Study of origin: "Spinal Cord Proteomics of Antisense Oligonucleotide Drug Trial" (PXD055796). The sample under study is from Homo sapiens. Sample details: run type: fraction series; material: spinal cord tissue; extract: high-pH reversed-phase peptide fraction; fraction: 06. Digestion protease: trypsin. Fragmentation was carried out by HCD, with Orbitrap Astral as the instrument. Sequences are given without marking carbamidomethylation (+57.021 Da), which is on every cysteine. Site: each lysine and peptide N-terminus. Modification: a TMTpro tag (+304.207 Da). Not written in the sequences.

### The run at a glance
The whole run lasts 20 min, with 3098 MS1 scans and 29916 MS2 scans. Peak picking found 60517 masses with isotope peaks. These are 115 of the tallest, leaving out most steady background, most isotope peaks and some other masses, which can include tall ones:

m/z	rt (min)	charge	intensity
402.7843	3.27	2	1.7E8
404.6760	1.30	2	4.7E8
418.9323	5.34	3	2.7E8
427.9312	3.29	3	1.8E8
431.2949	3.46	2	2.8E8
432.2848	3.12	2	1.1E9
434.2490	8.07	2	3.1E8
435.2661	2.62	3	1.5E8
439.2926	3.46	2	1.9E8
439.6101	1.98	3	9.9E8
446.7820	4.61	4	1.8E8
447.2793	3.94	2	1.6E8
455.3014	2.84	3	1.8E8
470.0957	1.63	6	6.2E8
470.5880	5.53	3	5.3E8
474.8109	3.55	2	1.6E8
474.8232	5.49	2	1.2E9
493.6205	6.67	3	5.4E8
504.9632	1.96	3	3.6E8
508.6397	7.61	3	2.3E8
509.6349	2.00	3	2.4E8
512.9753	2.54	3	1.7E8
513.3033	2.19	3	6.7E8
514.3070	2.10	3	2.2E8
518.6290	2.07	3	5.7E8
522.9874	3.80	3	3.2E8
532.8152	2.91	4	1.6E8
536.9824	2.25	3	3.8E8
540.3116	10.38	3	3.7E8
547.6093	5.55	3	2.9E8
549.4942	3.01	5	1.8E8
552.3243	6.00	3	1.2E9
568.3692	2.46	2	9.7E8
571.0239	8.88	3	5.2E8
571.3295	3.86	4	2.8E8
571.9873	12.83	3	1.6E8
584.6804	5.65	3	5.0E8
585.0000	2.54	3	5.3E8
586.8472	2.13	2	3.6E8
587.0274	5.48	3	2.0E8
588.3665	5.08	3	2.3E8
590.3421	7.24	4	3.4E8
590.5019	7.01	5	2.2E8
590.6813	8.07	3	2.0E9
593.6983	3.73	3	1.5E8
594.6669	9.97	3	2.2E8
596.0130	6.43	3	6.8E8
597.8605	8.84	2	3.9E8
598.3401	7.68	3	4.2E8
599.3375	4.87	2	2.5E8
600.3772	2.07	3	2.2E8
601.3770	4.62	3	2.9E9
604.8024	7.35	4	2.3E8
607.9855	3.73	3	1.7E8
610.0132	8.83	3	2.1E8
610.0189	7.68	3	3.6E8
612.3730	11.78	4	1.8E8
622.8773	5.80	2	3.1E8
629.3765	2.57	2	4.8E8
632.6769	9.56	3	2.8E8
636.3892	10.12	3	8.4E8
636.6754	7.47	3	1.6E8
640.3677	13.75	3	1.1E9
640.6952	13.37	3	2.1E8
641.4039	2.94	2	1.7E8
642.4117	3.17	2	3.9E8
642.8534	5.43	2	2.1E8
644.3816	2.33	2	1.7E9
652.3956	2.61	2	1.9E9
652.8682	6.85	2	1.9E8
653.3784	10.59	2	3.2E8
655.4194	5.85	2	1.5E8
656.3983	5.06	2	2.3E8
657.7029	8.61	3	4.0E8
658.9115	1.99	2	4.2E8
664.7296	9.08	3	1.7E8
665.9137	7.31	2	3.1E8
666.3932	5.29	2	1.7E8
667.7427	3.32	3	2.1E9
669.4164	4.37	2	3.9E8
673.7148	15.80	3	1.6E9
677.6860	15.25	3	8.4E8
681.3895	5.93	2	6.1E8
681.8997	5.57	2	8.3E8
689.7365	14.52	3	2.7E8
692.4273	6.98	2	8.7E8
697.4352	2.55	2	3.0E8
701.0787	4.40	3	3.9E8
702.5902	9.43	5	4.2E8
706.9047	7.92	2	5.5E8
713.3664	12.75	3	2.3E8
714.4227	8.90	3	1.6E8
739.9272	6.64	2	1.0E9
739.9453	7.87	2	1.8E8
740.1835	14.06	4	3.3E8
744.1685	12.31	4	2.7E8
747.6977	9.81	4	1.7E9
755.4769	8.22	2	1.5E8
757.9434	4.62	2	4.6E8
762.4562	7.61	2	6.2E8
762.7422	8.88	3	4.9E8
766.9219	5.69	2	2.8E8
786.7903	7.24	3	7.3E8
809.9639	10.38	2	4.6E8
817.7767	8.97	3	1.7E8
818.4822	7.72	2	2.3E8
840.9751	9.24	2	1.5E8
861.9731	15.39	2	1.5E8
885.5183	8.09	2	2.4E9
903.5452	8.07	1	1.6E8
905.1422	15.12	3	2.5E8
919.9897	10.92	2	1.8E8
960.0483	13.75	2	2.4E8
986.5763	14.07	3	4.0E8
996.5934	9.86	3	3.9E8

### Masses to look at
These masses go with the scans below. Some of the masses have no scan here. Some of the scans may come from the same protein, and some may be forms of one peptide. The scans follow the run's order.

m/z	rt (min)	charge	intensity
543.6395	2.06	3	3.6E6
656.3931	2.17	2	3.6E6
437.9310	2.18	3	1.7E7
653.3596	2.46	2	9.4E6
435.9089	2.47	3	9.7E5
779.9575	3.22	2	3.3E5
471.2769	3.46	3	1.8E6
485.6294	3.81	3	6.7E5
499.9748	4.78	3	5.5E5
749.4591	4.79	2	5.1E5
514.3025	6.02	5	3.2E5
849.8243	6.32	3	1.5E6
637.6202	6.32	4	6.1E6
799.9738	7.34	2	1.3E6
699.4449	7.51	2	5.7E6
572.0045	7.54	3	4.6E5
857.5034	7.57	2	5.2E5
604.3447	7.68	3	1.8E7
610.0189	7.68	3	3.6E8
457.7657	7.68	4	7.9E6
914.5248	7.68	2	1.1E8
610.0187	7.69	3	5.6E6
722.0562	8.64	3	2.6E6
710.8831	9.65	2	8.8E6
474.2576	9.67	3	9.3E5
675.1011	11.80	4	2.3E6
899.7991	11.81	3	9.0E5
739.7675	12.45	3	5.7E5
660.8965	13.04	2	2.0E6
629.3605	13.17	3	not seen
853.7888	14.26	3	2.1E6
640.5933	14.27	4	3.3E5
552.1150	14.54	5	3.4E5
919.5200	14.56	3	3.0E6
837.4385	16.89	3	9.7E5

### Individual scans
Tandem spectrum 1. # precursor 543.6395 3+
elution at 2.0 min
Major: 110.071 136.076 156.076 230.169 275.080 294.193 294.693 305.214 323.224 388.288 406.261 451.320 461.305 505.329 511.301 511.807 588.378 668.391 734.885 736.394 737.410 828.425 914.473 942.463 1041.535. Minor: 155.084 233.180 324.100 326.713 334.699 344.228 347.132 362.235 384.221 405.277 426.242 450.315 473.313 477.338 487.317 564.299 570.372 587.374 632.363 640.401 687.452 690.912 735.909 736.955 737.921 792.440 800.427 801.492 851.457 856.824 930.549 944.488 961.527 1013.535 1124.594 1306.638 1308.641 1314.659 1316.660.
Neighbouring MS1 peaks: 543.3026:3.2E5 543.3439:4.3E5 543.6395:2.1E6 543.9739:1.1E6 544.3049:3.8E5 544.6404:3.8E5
Top hit: TVYCNVHK [0.99]
Protein: Transcription intermediary factor 1-beta (TRIM28, Q13263)
Labelled peaks: Imm-H 110.071 | Imm-Y 136.076 | int. CN 275.080 | y2++ 294.693 | whole tag 305.214 | int. YC 324.100 | y3++ 344.228 | b1 406.261 | y1 451.320 | a2 477.338 | b2-H2O 487.317 | b2 505.329 | y2-H2O 570.372 | y2 588.378 | a3 640.401 | b3 668.391 | y3 687.452 | a4 800.427 | y4 801.492 | b4 828.425 | a5 914.473 | b5 942.463 | y5-NH3 944.488 | y5 961.527 | a6 1013.535 | b6 1041.535 | y6 1124.594

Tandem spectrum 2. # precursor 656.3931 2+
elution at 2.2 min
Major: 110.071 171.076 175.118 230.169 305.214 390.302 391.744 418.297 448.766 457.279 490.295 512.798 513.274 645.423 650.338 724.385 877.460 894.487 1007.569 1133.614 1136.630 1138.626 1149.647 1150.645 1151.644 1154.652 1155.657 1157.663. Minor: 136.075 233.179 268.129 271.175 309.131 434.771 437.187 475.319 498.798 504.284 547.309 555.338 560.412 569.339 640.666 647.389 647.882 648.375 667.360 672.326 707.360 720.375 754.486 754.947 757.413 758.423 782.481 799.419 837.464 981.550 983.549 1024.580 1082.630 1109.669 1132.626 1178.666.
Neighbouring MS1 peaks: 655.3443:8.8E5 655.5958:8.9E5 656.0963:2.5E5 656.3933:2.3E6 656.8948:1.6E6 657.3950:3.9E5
Top hit: LGLGHNQIR [0.99]
Protein: Biglycan (BGN, P21810)
Labelled peaks: Imm-H 110.071 | y1 175.118 | y2-NH3 271.175 | whole tag 305.214 | int. GHN 309.131 | a1 390.302 | b5++ 391.744 | b1 418.297 | int. GHNQ 437.187 | b6++ 448.766 | b2 475.319 | b7-NH3++ 504.284 | b7++ 512.798 | y4-NH3 513.274 | a3 560.412 | b8++ 569.339 | b4 645.423 | precursor-H2O++ 647.389 | precursor-NH3++ 647.882 | y5-NH3 650.338 | y5 667.360 | y6-NH3 707.360 | y6 724.385 | a5 754.486 | b5 782.481 | y7 837.464 | y8-NH3 877.460 | y8 894.487 | b7 1024.580

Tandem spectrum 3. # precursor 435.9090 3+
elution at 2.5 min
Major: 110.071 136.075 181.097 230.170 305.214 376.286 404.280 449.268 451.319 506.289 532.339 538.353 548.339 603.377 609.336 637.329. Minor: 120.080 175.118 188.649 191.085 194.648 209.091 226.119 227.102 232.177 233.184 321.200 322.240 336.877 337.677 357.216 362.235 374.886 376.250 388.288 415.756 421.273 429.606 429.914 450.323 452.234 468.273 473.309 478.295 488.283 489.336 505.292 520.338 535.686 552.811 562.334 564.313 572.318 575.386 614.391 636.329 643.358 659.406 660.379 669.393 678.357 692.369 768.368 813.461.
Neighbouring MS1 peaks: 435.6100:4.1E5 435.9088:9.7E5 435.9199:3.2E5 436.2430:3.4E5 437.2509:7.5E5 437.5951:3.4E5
Top hit: GSGMMSK [0.99]
Protein: Calretinin (CALB2, P22676)
Labelled peaks: whole tag 305.214 | b1 362.235 | a2 421.273 | b2 449.268 | y1 451.319 | a3 478.295 | b3-H2O 488.283 | b3 506.289 | y2-H2O 520.338 | y2 538.353 | a4 609.336 | b4 637.329 | y3 669.393 | b5 768.368

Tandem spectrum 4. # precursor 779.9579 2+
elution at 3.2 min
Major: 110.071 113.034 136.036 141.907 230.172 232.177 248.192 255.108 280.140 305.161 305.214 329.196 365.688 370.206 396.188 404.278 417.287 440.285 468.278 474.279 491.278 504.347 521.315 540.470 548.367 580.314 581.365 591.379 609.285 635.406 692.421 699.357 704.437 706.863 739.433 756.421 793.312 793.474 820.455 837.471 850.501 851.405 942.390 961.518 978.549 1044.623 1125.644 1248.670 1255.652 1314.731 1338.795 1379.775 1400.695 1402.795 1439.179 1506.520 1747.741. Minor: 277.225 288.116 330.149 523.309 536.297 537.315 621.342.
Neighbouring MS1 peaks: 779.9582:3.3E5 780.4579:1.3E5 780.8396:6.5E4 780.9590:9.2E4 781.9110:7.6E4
Top hit: YIQGASSPK [0.99]
Protein: Voltage-dependent calcium channel subunit alpha-2/delta-2 (CACNA2D2, Q9NY47)
Labelled peaks: whole tag 305.214 | int. IQGA 370.206 | a1 440.285 | b1 468.278 | y8-H2O++ 537.315 | y2 548.367 | b2 581.365 | y3 635.406 | y4-H2O 704.437 | y5 793.474 | b5-NH3 820.455 | b5 837.471 | y6 850.501 | y7-NH3 961.518 | y7 978.549

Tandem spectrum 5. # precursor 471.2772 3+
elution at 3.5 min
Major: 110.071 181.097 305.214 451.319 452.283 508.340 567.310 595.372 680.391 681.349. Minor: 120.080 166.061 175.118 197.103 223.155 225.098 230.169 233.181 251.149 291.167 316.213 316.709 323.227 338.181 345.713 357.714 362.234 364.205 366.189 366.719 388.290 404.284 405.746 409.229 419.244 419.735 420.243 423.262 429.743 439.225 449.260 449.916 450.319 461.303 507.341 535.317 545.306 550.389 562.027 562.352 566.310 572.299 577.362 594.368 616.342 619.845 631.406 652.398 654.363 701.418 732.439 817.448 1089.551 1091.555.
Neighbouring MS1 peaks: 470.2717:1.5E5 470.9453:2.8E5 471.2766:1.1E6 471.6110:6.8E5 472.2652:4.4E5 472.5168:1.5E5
Top hit: FDLHSGK [0.99]
Protein: Endoplasmic reticulum resident protein 44 (ERP44, Q9BS26)
Labelled peaks: Imm-H 110.071 | Imm-F 120.080 | int. HS-CO 197.103 | int. LH-CO 223.155 | int. HS 225.098 | int. LH 251.149 | whole tag 305.214 | int. LHS 338.181 | y4-H2O++ 357.714 | y4++ 366.719 | b4++ 409.229 | y5++ 423.262 | y1 451.319 | b1 452.283 | y2 508.340 | b2 567.310 | y3-H2O 577.362 | y3 595.372 | a3 652.398 | b3 680.391 | y4 732.439 | b4 817.448

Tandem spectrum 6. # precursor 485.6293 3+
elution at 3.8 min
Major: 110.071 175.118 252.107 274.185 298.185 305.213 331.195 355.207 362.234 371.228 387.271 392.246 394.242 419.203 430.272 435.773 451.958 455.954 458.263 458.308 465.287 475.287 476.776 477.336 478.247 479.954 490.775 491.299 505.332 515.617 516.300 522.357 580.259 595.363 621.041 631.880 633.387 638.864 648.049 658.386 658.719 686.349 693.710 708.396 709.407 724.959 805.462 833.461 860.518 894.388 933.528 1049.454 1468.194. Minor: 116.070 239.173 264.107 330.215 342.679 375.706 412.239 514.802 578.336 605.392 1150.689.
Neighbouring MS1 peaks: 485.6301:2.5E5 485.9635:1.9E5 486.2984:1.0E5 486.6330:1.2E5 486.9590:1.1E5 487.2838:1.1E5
Top hit: SLQLNHALVR [0.99]
Protein: Trophoblast glycoprotein-like (TPBGL, P0DKB5)
Labelled peaks: Imm-H 110.071 | y1 175.118 | int. NH 252.107 | y2 274.185 | y5++ 298.185 | whole tag 305.213 | y6++ 355.207 | y3 387.271 | b1 392.246 | y4 458.308 | a2 477.336 | precursor-NH3+++ 479.954 | b6-NH3++ 490.775 | b2 505.332 | y5-NH3 578.336 | y5 595.363 | a3 605.392 | b9-H2O++ 631.880 | b3 633.387 | y6 709.407 | y7-NH3 805.462 | b5 860.518 | y8-NH3 933.528

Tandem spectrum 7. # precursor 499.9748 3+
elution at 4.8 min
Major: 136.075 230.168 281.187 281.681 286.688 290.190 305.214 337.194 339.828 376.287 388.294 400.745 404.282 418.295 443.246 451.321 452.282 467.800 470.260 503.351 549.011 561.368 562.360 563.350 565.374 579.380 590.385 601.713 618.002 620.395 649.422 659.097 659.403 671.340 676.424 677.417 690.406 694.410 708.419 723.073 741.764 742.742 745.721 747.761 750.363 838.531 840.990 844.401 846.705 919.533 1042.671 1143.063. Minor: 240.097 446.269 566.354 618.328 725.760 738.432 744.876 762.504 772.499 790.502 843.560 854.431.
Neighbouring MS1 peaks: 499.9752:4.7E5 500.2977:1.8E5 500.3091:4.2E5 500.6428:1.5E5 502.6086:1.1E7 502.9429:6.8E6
Top hit: VVSSIEQK [0.99]
Protein: 14-3-3 protein zeta/delta (YWHAZ, P63104)
Labelled peaks: y2-NH3++ 281.681 | y2++ 290.190 | whole tag 305.214 | a1 376.287 | b1 404.282 | y1 451.321 | b2 503.351 | y2-H2O 561.368 | y2-NH3 562.360 | y2 579.380 | b3 590.385 | a4 649.422 | b4-H2O 659.403 | b4 677.417 | y3-H2O 690.406 | y3 708.419 | a5 762.504 | b5-H2O 772.499 | b5 790.502 | b6 919.533

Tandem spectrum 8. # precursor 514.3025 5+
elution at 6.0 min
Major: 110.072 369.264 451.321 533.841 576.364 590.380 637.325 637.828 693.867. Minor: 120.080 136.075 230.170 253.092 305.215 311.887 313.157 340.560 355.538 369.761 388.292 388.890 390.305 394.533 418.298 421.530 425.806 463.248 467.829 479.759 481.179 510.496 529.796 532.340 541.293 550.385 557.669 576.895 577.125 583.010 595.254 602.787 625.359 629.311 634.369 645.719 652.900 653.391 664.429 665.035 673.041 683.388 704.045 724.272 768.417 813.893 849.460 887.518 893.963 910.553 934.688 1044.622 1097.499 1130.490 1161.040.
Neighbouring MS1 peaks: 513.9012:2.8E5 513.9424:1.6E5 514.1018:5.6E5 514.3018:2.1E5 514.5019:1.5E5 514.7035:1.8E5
Top hit: KLTDIINNDHENVK as its M+2 isotope [0.99]
Protein: Glycerol-3-phosphate dehydrogenase 1-like protein (GPD1L, Q8N335)
Labelled peaks: Imm-H 110.072 | int. DH 253.092 | whole tag 305.215 | b1++ 369.264 | b2++ 425.806 | y1 451.321 | int. NNDH 481.179 | precursor-NH3^5 510.496 | b4++ 533.841 | y2 550.385 | b5++ 590.380 | y8++ 637.325 | y8++ 13C 637.828 | y3 664.429 | y9++ 693.867

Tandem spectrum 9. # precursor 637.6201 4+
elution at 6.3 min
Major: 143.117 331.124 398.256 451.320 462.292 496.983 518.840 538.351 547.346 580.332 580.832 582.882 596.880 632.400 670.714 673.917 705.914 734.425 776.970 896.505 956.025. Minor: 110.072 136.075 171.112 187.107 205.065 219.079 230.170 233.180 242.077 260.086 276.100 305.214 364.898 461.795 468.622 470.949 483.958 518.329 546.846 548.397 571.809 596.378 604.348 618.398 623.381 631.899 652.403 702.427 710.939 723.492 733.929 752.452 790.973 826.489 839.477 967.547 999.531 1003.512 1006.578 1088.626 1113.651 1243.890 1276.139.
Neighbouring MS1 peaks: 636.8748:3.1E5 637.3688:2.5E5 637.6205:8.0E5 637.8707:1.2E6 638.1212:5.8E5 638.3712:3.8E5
Top hit: KADIGVAM(+15.99)GIAGSDVSK [0.99]
Protein: Sodium/potassium-transporting ATPase subunit alpha-3 (ATP1A3, P13637) (or a close relative)
Labelled peaks: int. IG-CO 143.117 | int. IG 171.112 | int. VS 187.107 | int. M(+15.99)G 205.065 | int. AM(+15.99) 219.079 | int. GSD-H2O 242.077 | int. GSD 260.086 | int. AM(+15.99)G 276.100 | whole tag 305.214 | int. AGSD 331.124 | y1 451.320 | b3++ 462.292 | b4++ 518.840 | y2 538.351 | b5++ 547.346 | b6++ 596.880 | b7++ 632.400 | b8++ 705.914 | b9++ 734.425 | y4 752.452 | b10++ 790.973 | b11++ 826.489 | y5 839.477 | y6 896.505 | b14++ 956.025 | y7 967.547

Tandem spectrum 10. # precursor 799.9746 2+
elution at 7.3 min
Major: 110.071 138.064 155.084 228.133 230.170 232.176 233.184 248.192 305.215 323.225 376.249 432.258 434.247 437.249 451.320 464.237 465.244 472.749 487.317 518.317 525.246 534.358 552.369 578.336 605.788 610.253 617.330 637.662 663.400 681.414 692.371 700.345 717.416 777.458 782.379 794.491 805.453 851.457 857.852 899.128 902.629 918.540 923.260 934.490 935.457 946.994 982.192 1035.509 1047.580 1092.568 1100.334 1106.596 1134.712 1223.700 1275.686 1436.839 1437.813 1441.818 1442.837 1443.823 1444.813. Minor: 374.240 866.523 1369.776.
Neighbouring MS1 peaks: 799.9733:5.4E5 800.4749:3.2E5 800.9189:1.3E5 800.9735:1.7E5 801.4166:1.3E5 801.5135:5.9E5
Top hit: CINIIETK [0.99]
Protein: Oligophrenin-1 (OPHN1, O60890)
Labelled peaks: int. IN 228.133 | whole tag 305.215 | a1 437.249 | y1 451.320 | b1 465.244 | y2-H2O 534.358 | y2 552.369 | b2 578.336 | y3-H2O 663.400 | y3 681.414 | b3 692.371 | y4-NH3 777.458 | y4 794.491 | b4 805.453 | b5 918.540 | b6 1047.580 | y7 1134.712

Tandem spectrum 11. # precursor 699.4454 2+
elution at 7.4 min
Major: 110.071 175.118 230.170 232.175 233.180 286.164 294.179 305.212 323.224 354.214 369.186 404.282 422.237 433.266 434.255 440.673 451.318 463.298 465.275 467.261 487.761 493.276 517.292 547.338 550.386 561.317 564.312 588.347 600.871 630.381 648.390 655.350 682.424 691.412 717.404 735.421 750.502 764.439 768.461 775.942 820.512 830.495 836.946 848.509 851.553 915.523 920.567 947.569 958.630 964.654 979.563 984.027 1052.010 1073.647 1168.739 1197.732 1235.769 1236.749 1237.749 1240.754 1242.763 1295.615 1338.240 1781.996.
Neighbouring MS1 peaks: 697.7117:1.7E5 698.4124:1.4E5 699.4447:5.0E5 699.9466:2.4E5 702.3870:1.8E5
Top hit: ELTSLVK [0.99]
Protein: Histone deacetylase complex subunit SAP18 (SAP18, O00422)
Labelled peaks: whole tag 305.212 | b1 434.255 | y1 451.318 | b2 547.338 | y2 550.386 | b3-H2O 630.381 | b3 648.390 | b4-H2O 717.404 | b4 735.421 | y4 750.502 | a5 820.512 | b5-H2O 830.495 | b5 848.509 | y5 851.553 | b6 947.569

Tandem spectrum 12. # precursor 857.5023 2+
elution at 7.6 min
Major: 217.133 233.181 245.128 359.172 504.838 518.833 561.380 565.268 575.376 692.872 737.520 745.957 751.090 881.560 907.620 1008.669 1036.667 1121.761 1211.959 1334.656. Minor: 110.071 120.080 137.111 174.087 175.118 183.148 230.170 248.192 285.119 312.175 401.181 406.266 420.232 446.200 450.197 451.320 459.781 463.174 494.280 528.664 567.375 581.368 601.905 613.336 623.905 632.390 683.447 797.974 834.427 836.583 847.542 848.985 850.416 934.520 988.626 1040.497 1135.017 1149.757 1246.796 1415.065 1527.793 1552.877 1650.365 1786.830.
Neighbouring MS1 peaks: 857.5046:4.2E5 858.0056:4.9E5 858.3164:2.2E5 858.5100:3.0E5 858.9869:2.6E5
Top hit: KVAEIPFNST [0.99]
Protein: Sodium/potassium-transporting ATPase subunit alpha-3 (ATP1A3, P13637) (or a close relative)
Labelled peaks: Imm-F 120.080 | int. PFN 359.172 | int. PFNS 446.200 | y4-H2O 450.197 | y5 565.268 | b5++ 575.376 | b6++ 623.905 | b1 737.520 | b8-NH3++ 745.957 | b9++ 797.974 | b2 836.583 | precursor-NH3++ 848.985 | b3 907.620 | a4 1008.669 | b4 1036.667 | a5 1121.761 | b5 1149.757 | b6 1246.796

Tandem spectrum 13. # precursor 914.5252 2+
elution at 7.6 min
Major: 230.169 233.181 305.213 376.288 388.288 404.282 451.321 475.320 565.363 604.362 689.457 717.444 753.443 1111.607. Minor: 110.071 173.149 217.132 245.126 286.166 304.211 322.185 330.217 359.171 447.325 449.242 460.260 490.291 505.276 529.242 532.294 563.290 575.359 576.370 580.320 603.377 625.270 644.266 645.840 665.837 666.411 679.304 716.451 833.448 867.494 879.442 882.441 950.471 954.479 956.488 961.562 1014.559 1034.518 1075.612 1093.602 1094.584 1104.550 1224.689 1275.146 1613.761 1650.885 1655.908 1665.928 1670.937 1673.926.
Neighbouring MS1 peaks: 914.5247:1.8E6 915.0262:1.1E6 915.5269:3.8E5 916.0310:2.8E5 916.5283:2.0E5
Top hit: VAEIPFNSTNK [0.99]
Protein: Sodium/potassium-transporting ATPase subunit alpha-3 (ATP1A3, P13637) (or a close relative)
Labelled peaks: int. PF-CO 217.132 | int. PF 245.126 | whole tag 305.213 | int. PFN 359.171 | a1 376.288 | b1 404.282 | a2 447.325 | y1 451.321 | b2 475.320 | y2 565.363 | a3 576.370 | b3 604.362 | y3 666.411 | a4 689.457 | b4 717.444 | y4 753.443 | y5 867.494 | b6 961.562 | y6 1014.559 | b7 1075.612 | y7-H2O 1093.602 | y7-NH3 1094.584 | y7 1111.607 | y8 1224.689

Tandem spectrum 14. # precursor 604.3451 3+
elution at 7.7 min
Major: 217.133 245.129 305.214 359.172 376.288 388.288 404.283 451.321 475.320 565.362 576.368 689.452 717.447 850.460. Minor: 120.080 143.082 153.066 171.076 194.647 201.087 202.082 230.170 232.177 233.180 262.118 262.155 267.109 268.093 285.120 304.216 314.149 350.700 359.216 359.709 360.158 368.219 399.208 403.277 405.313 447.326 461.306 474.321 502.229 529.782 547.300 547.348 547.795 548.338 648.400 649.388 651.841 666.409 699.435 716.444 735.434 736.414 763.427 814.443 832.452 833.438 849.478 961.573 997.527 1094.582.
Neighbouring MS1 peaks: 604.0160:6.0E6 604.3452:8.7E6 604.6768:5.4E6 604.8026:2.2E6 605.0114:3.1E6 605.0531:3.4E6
Top hit: no peptide assigned

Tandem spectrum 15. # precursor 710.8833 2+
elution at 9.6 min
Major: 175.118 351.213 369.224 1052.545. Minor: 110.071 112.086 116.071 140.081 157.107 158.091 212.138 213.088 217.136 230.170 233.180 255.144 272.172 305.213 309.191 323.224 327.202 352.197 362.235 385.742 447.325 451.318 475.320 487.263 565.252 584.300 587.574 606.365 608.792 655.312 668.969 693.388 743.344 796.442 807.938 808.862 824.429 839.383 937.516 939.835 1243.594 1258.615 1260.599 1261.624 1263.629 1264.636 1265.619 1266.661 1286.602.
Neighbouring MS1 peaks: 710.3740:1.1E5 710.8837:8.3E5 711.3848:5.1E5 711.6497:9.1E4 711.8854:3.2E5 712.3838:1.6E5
Top hit: GLMSMIDPPR [0.99]
Protein: Sodium/potassium-transporting ATPase subunit alpha-3 (ATP1A3, P13637) (or a close relative)
Labelled peaks: Imm-R-NH3 112.086 | y1-H2O 157.107 | y1-NH3 158.091 | y1 175.118 | int. DP 213.088 | y2-NH3 255.144 | y2 272.172 | whole tag 305.213 | y3-H2O 351.213 | y3-NH3 352.197 | b1 362.235 | y3 369.224 | a2 447.325 | b2 475.320 | b3 606.365 | b4 693.388 | a5 796.442 | b5 824.429 | b6 937.516 | b7 1052.545

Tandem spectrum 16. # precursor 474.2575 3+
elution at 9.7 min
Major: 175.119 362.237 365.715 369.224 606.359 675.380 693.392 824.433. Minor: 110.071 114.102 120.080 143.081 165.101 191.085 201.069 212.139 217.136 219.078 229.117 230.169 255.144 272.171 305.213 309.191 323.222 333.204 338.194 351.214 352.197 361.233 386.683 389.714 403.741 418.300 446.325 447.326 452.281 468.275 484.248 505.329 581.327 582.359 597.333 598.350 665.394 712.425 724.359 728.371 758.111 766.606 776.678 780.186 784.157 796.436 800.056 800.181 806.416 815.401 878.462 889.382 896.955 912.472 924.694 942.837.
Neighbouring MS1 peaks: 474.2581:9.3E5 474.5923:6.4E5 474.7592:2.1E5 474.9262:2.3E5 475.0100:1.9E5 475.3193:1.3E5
Same neutral mass as scan 15, at another charge and at about the same time. Recurring here: that scan's b1, b3, b4, b5, y1, y2 and y3.
Top hit: GLMSMIDPPR [0.99]
Protein: Sodium/potassium-transporting ATPase subunit alpha-3 (ATP1A3, P13637) (or a close relative)
Labelled peaks: y1 175.119 | int. MS-CO 191.085 | int. MS-H2O 201.069 | int. MS 219.078 | int. ID 229.117 | y2-NH3 255.144 | y2 272.171 | whole tag 305.213 | y3-H2O 351.214 | y3-NH3 352.197 | b1 362.237 | y3 369.224 | a2 447.326 | y4 484.248 | y5 597.333 | b3 606.359 | a4 665.394 | b4-H2O 675.380 | b4 693.392 | y6 728.371 | a5 796.436 | b5-H2O 806.416 | y7 815.401 | b5 824.433

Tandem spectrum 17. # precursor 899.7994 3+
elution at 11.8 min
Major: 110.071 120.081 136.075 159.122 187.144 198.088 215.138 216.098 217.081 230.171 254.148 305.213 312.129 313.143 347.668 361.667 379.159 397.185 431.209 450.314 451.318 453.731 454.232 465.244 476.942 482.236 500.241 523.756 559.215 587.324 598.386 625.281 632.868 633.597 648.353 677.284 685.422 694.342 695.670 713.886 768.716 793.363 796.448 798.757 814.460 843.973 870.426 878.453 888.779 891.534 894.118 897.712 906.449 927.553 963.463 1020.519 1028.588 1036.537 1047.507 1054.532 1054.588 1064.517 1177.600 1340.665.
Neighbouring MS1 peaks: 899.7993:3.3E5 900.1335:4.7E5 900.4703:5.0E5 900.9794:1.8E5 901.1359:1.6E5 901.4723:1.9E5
Top hit: CCPAIGTLYNTNTLESFK [0.99]
Protein: Ubiquitin-like modifier-activating enzyme ATG7 (ATG7, O95352)
Labelled peaks: Imm-F 120.081 | Imm-Y 136.075 | int. TL-CO 187.144 | int. NT-H2O 198.088 | int. TL 215.138 | int. NT 216.098 | int. ES 217.081 | whole tag 305.213 | int. YNT 379.159 | int. TLES 431.209 | y1 451.318 | b1 465.244 | y2 598.386 | b2 625.281 | y3 685.422 | b4 793.363 | y4-H2O 796.448 | y4 814.460 | a5 878.453 | precursor-NH3+++ 894.118 | b5 906.449 | y5 927.553 | b6 963.463 | y6 1028.588 | b7 1064.517 | b8 1177.600 | b9 1340.665

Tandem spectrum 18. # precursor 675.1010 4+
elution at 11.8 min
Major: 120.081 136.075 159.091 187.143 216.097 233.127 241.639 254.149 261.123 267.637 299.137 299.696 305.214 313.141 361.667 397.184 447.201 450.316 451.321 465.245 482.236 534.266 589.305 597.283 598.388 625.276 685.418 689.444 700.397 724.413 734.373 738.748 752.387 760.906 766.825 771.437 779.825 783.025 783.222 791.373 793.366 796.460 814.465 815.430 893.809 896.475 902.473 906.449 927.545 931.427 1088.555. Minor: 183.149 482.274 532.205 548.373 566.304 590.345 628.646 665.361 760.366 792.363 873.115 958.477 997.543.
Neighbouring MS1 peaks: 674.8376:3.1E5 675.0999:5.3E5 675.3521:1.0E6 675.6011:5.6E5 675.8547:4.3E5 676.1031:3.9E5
Same neutral mass as scan 17, in a different charge state and at about the same time. Recurring here: that scan's b2, b4, b5, y1, y2, y3, y4 and y5.
Top hit: CCPAIGTLYNTNTLESFK [0.99]
Protein: Ubiquitin-like modifier-activating enzyme ATG7 (ATG7, O95352)
Labelled peaks: Imm-F 120.081 | Imm-Y 136.075 | int. NT 216.097 | y2++ 299.696 | whole tag 305.214 | y1 451.321 | b1 465.245 | a2 597.283 | y2 598.388 | b2 625.276 | y3 685.418 | y10-NH3++ 752.387 | y10++ 760.906 | b4 793.366 | y4-H2O 796.460 | y4 814.465 | y13++ 896.475 | b5 906.449 | y5 927.545

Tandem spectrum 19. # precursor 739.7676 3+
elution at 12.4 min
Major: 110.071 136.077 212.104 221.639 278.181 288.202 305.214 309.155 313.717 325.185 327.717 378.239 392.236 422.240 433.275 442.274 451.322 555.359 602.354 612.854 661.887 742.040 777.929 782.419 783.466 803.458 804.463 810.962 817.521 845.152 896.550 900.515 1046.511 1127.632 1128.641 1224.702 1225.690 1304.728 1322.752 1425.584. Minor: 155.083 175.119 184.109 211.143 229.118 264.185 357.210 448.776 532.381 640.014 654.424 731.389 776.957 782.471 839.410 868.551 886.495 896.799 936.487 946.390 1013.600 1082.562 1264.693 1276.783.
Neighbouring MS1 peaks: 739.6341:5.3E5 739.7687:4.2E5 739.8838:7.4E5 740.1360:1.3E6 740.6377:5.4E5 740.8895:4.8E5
Top hit: HLVEIPPNLPSSLVELR [0.99]
Protein: Biglycan (BGN, P21810)
Labelled peaks: Imm-H 110.071 | y1 175.119 | int. PN-CO 184.109 | int. IP 211.143 | int. PN 212.104 | b1++ 221.639 | int. VE 229.118 | b2++ 278.181 | y2 288.202 | whole tag 305.214 | int. PPN 309.155 | int. PNL 325.185 | b3++ 327.717 | b4++ 392.236 | int. IPPN 422.240 | b1 442.274 | b5++ 448.776 | b2 555.359 | y11++ 612.854 | b3 654.424 | b4 783.466 | y7 803.458 | a5 868.551 | b5 896.550 | y8 900.515 | y9 1013.600 | y10 1127.632 | y10 13C 1128.641 | y11 1224.702 | y12-NH3 1304.728

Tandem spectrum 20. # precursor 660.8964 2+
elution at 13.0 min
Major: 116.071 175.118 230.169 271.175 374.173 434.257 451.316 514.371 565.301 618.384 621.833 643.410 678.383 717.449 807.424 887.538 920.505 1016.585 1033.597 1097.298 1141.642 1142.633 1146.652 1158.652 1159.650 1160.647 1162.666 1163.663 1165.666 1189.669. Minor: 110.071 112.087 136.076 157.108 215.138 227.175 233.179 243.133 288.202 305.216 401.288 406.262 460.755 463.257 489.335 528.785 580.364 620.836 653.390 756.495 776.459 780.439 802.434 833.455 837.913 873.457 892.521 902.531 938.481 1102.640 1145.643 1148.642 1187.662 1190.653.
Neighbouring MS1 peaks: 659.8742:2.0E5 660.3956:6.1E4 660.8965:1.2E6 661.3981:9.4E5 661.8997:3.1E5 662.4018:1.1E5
Top hit: EMLELLIR [0.99]
Protein: Oligophrenin-1 (OPHN1, O60890)
Labelled peaks: Imm-R-NH3 112.087 | y1-H2O 157.108 | y1 175.118 | y2-NH3 271.175 | y2 288.202 | whole tag 305.216 | int. MLE 374.173 | y3 401.288 | a1 406.262 | b1 434.257 | y4 514.371 | b2 565.301 | y5 643.410 | b3 678.383 | y6 756.495 | b4 807.424 | y7 887.538 | b5 920.505 | b6 1033.597

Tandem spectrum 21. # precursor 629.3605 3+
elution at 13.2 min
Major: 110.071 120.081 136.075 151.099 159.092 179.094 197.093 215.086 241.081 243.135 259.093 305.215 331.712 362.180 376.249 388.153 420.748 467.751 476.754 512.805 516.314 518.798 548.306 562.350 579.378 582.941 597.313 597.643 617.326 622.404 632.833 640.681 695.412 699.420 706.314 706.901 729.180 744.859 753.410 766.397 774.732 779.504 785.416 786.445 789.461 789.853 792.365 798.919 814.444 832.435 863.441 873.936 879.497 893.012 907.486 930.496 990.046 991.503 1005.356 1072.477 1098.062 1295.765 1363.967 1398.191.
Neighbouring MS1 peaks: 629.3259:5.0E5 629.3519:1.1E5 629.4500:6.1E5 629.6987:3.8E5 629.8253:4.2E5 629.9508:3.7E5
Top hit: none found

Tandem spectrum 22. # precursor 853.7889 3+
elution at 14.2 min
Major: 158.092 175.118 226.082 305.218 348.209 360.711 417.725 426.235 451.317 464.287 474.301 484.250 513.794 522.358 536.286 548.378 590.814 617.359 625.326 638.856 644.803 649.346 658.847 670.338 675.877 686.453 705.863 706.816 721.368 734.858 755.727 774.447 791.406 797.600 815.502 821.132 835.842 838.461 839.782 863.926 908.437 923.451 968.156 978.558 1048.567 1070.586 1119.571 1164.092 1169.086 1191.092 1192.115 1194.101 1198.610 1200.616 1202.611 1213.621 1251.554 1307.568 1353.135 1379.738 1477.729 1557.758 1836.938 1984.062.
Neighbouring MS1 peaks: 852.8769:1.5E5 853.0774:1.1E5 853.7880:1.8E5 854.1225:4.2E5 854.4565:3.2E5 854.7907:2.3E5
Top hit: DRFQLTDCQIYEVLSVIR [0.99]
Protein: Dihydropyrimidinase-related protein 2 (DPYSL2, Q16555)
Labelled peaks: y1-NH3 158.092 | y1 175.118 | b4-NH3++ 417.725 | b4++ 426.235 | y4 474.301 | b7++ 590.814 | y6 686.453 | b9++ 734.858 | b10++ 791.406 | y7 815.502 | b11-H2O++ 863.926 | y8 978.558 | b6-NH3 1048.567 | y11 1379.738 | y12-NH3 1477.729 | y15 1836.938

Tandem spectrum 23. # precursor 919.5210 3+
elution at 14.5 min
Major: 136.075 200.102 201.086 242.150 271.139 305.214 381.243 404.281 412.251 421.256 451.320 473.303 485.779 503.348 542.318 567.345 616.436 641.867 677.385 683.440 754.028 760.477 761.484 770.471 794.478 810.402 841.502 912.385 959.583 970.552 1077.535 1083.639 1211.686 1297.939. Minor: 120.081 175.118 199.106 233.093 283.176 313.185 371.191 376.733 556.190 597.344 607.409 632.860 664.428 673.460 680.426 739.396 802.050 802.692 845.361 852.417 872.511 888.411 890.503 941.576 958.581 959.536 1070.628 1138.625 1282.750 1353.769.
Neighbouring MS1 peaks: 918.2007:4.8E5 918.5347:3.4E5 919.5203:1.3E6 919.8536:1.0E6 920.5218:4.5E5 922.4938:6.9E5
Top hit: PAPLSAELQAALAMEPTPGGVK [0.99]
Protein: Diphosphomevalonate decarboxylase (MVD, P53602)
Labelled peaks: int. QAA 271.139 | whole tag 305.214 | int. LQA 313.185 | int. ELQ 371.191 | y5++ 381.243 | y1 451.320 | b2 473.303 | y3 607.409 | y4 664.428 | b4 683.440 | y5 761.484 | b5 770.471 | b6 841.502 | y7-H2O 941.576 | y7 959.583 | b7 970.552 | b8 1083.639 | b9 1211.686 | b11 1353.769

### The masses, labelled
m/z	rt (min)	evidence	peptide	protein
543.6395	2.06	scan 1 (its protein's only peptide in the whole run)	TVYCNVHK	TRIM28 (rests on one peptide)
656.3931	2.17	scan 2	LGLGHNQIR	BGN
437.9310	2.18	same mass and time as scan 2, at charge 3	LGLGHNQIR	BGN
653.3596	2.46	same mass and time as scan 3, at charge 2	GSGMMSK	CALB2
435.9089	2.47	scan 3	GSGMMSK	CALB2
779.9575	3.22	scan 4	YIQGASSPK	CACNA2D2
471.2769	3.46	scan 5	FDLHSGK	ERP44
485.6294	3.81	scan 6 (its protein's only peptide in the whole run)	SLQLNHALVR	TPBGL (rests on one peptide)
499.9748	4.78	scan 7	VVSSIEQK	YWHAZ
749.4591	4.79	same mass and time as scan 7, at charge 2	VVSSIEQK	YWHAZ
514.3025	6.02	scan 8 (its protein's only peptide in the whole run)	KLTDIINNDHENVK as its M+2 isotope	GPD1L (rests on one peptide)
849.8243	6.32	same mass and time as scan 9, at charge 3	KADIGVAM(+15.99)GIAGSDVSK	ATP1A3 (or a close relative)
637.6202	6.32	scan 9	KADIGVAM(+15.99)GIAGSDVSK	ATP1A3 (or a close relative)
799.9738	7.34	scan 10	CINIIETK	OPHN1
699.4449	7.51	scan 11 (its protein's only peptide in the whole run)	ELTSLVK	SAP18 (rests on one peptide)
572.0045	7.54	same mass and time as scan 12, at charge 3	KVAEIPFNST	ATP1A3 (or a close relative)
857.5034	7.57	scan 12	KVAEIPFNST	ATP1A3 (or a close relative)
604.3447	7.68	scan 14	no label	-
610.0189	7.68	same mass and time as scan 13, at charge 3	VAEIPFNSTNK	ATP1A3 (or a close relative)
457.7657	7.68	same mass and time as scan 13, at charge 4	VAEIPFNSTNK	ATP1A3 (or a close relative)
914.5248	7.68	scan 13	VAEIPFNSTNK	ATP1A3 (or a close relative)
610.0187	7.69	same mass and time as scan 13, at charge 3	VAEIPFNSTNK	ATP1A3 (or a close relative)
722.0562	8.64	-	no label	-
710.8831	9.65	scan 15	GLMSMIDPPR	ATP1A3 (or a close relative)
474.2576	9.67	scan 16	GLMSMIDPPR	ATP1A3 (or a close relative)
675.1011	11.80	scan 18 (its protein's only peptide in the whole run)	CCPAIGTLYNTNTLESFK	ATG7 (rests on one peptide)
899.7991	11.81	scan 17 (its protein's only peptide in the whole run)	CCPAIGTLYNTNTLESFK	ATG7 (rests on one peptide)
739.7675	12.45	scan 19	HLVEIPPNLPSSLVELR	BGN
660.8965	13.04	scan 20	EMLELLIR	OPHN1
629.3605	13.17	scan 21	no label	-
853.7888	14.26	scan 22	DRFQLTDCQIYEVLSVIR	DPYSL2
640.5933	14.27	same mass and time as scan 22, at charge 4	DRFQLTDCQIYEVLSVIR	DPYSL2
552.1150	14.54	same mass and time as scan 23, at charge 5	PAPLSAELQAALAMEPTPGGVK	MVD
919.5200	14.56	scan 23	PAPLSAELQAALAMEPTPGGVK	MVD
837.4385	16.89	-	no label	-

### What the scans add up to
- Scans 2 and 19: 2 peptides of Biglycan (BGN, P21810). These scans cover residues 149-165 and 258-266 of its 368 residues.
- Scans 9, 12, 13, 15 and 16: 4 peptides of Sodium/potassium-transporting ATPase subunit alpha-3 (ATP1A3, P13637). These scans cover residues 466-477, 577-586 and 717-733 of its 1013 residues. Each could also come from a close relative.
- Scans 10 and 20: 2 peptides of Oligophrenin-1 (OPHN1, O60890). These scans cover residues 393-400 and 498-505 of its 802 residues.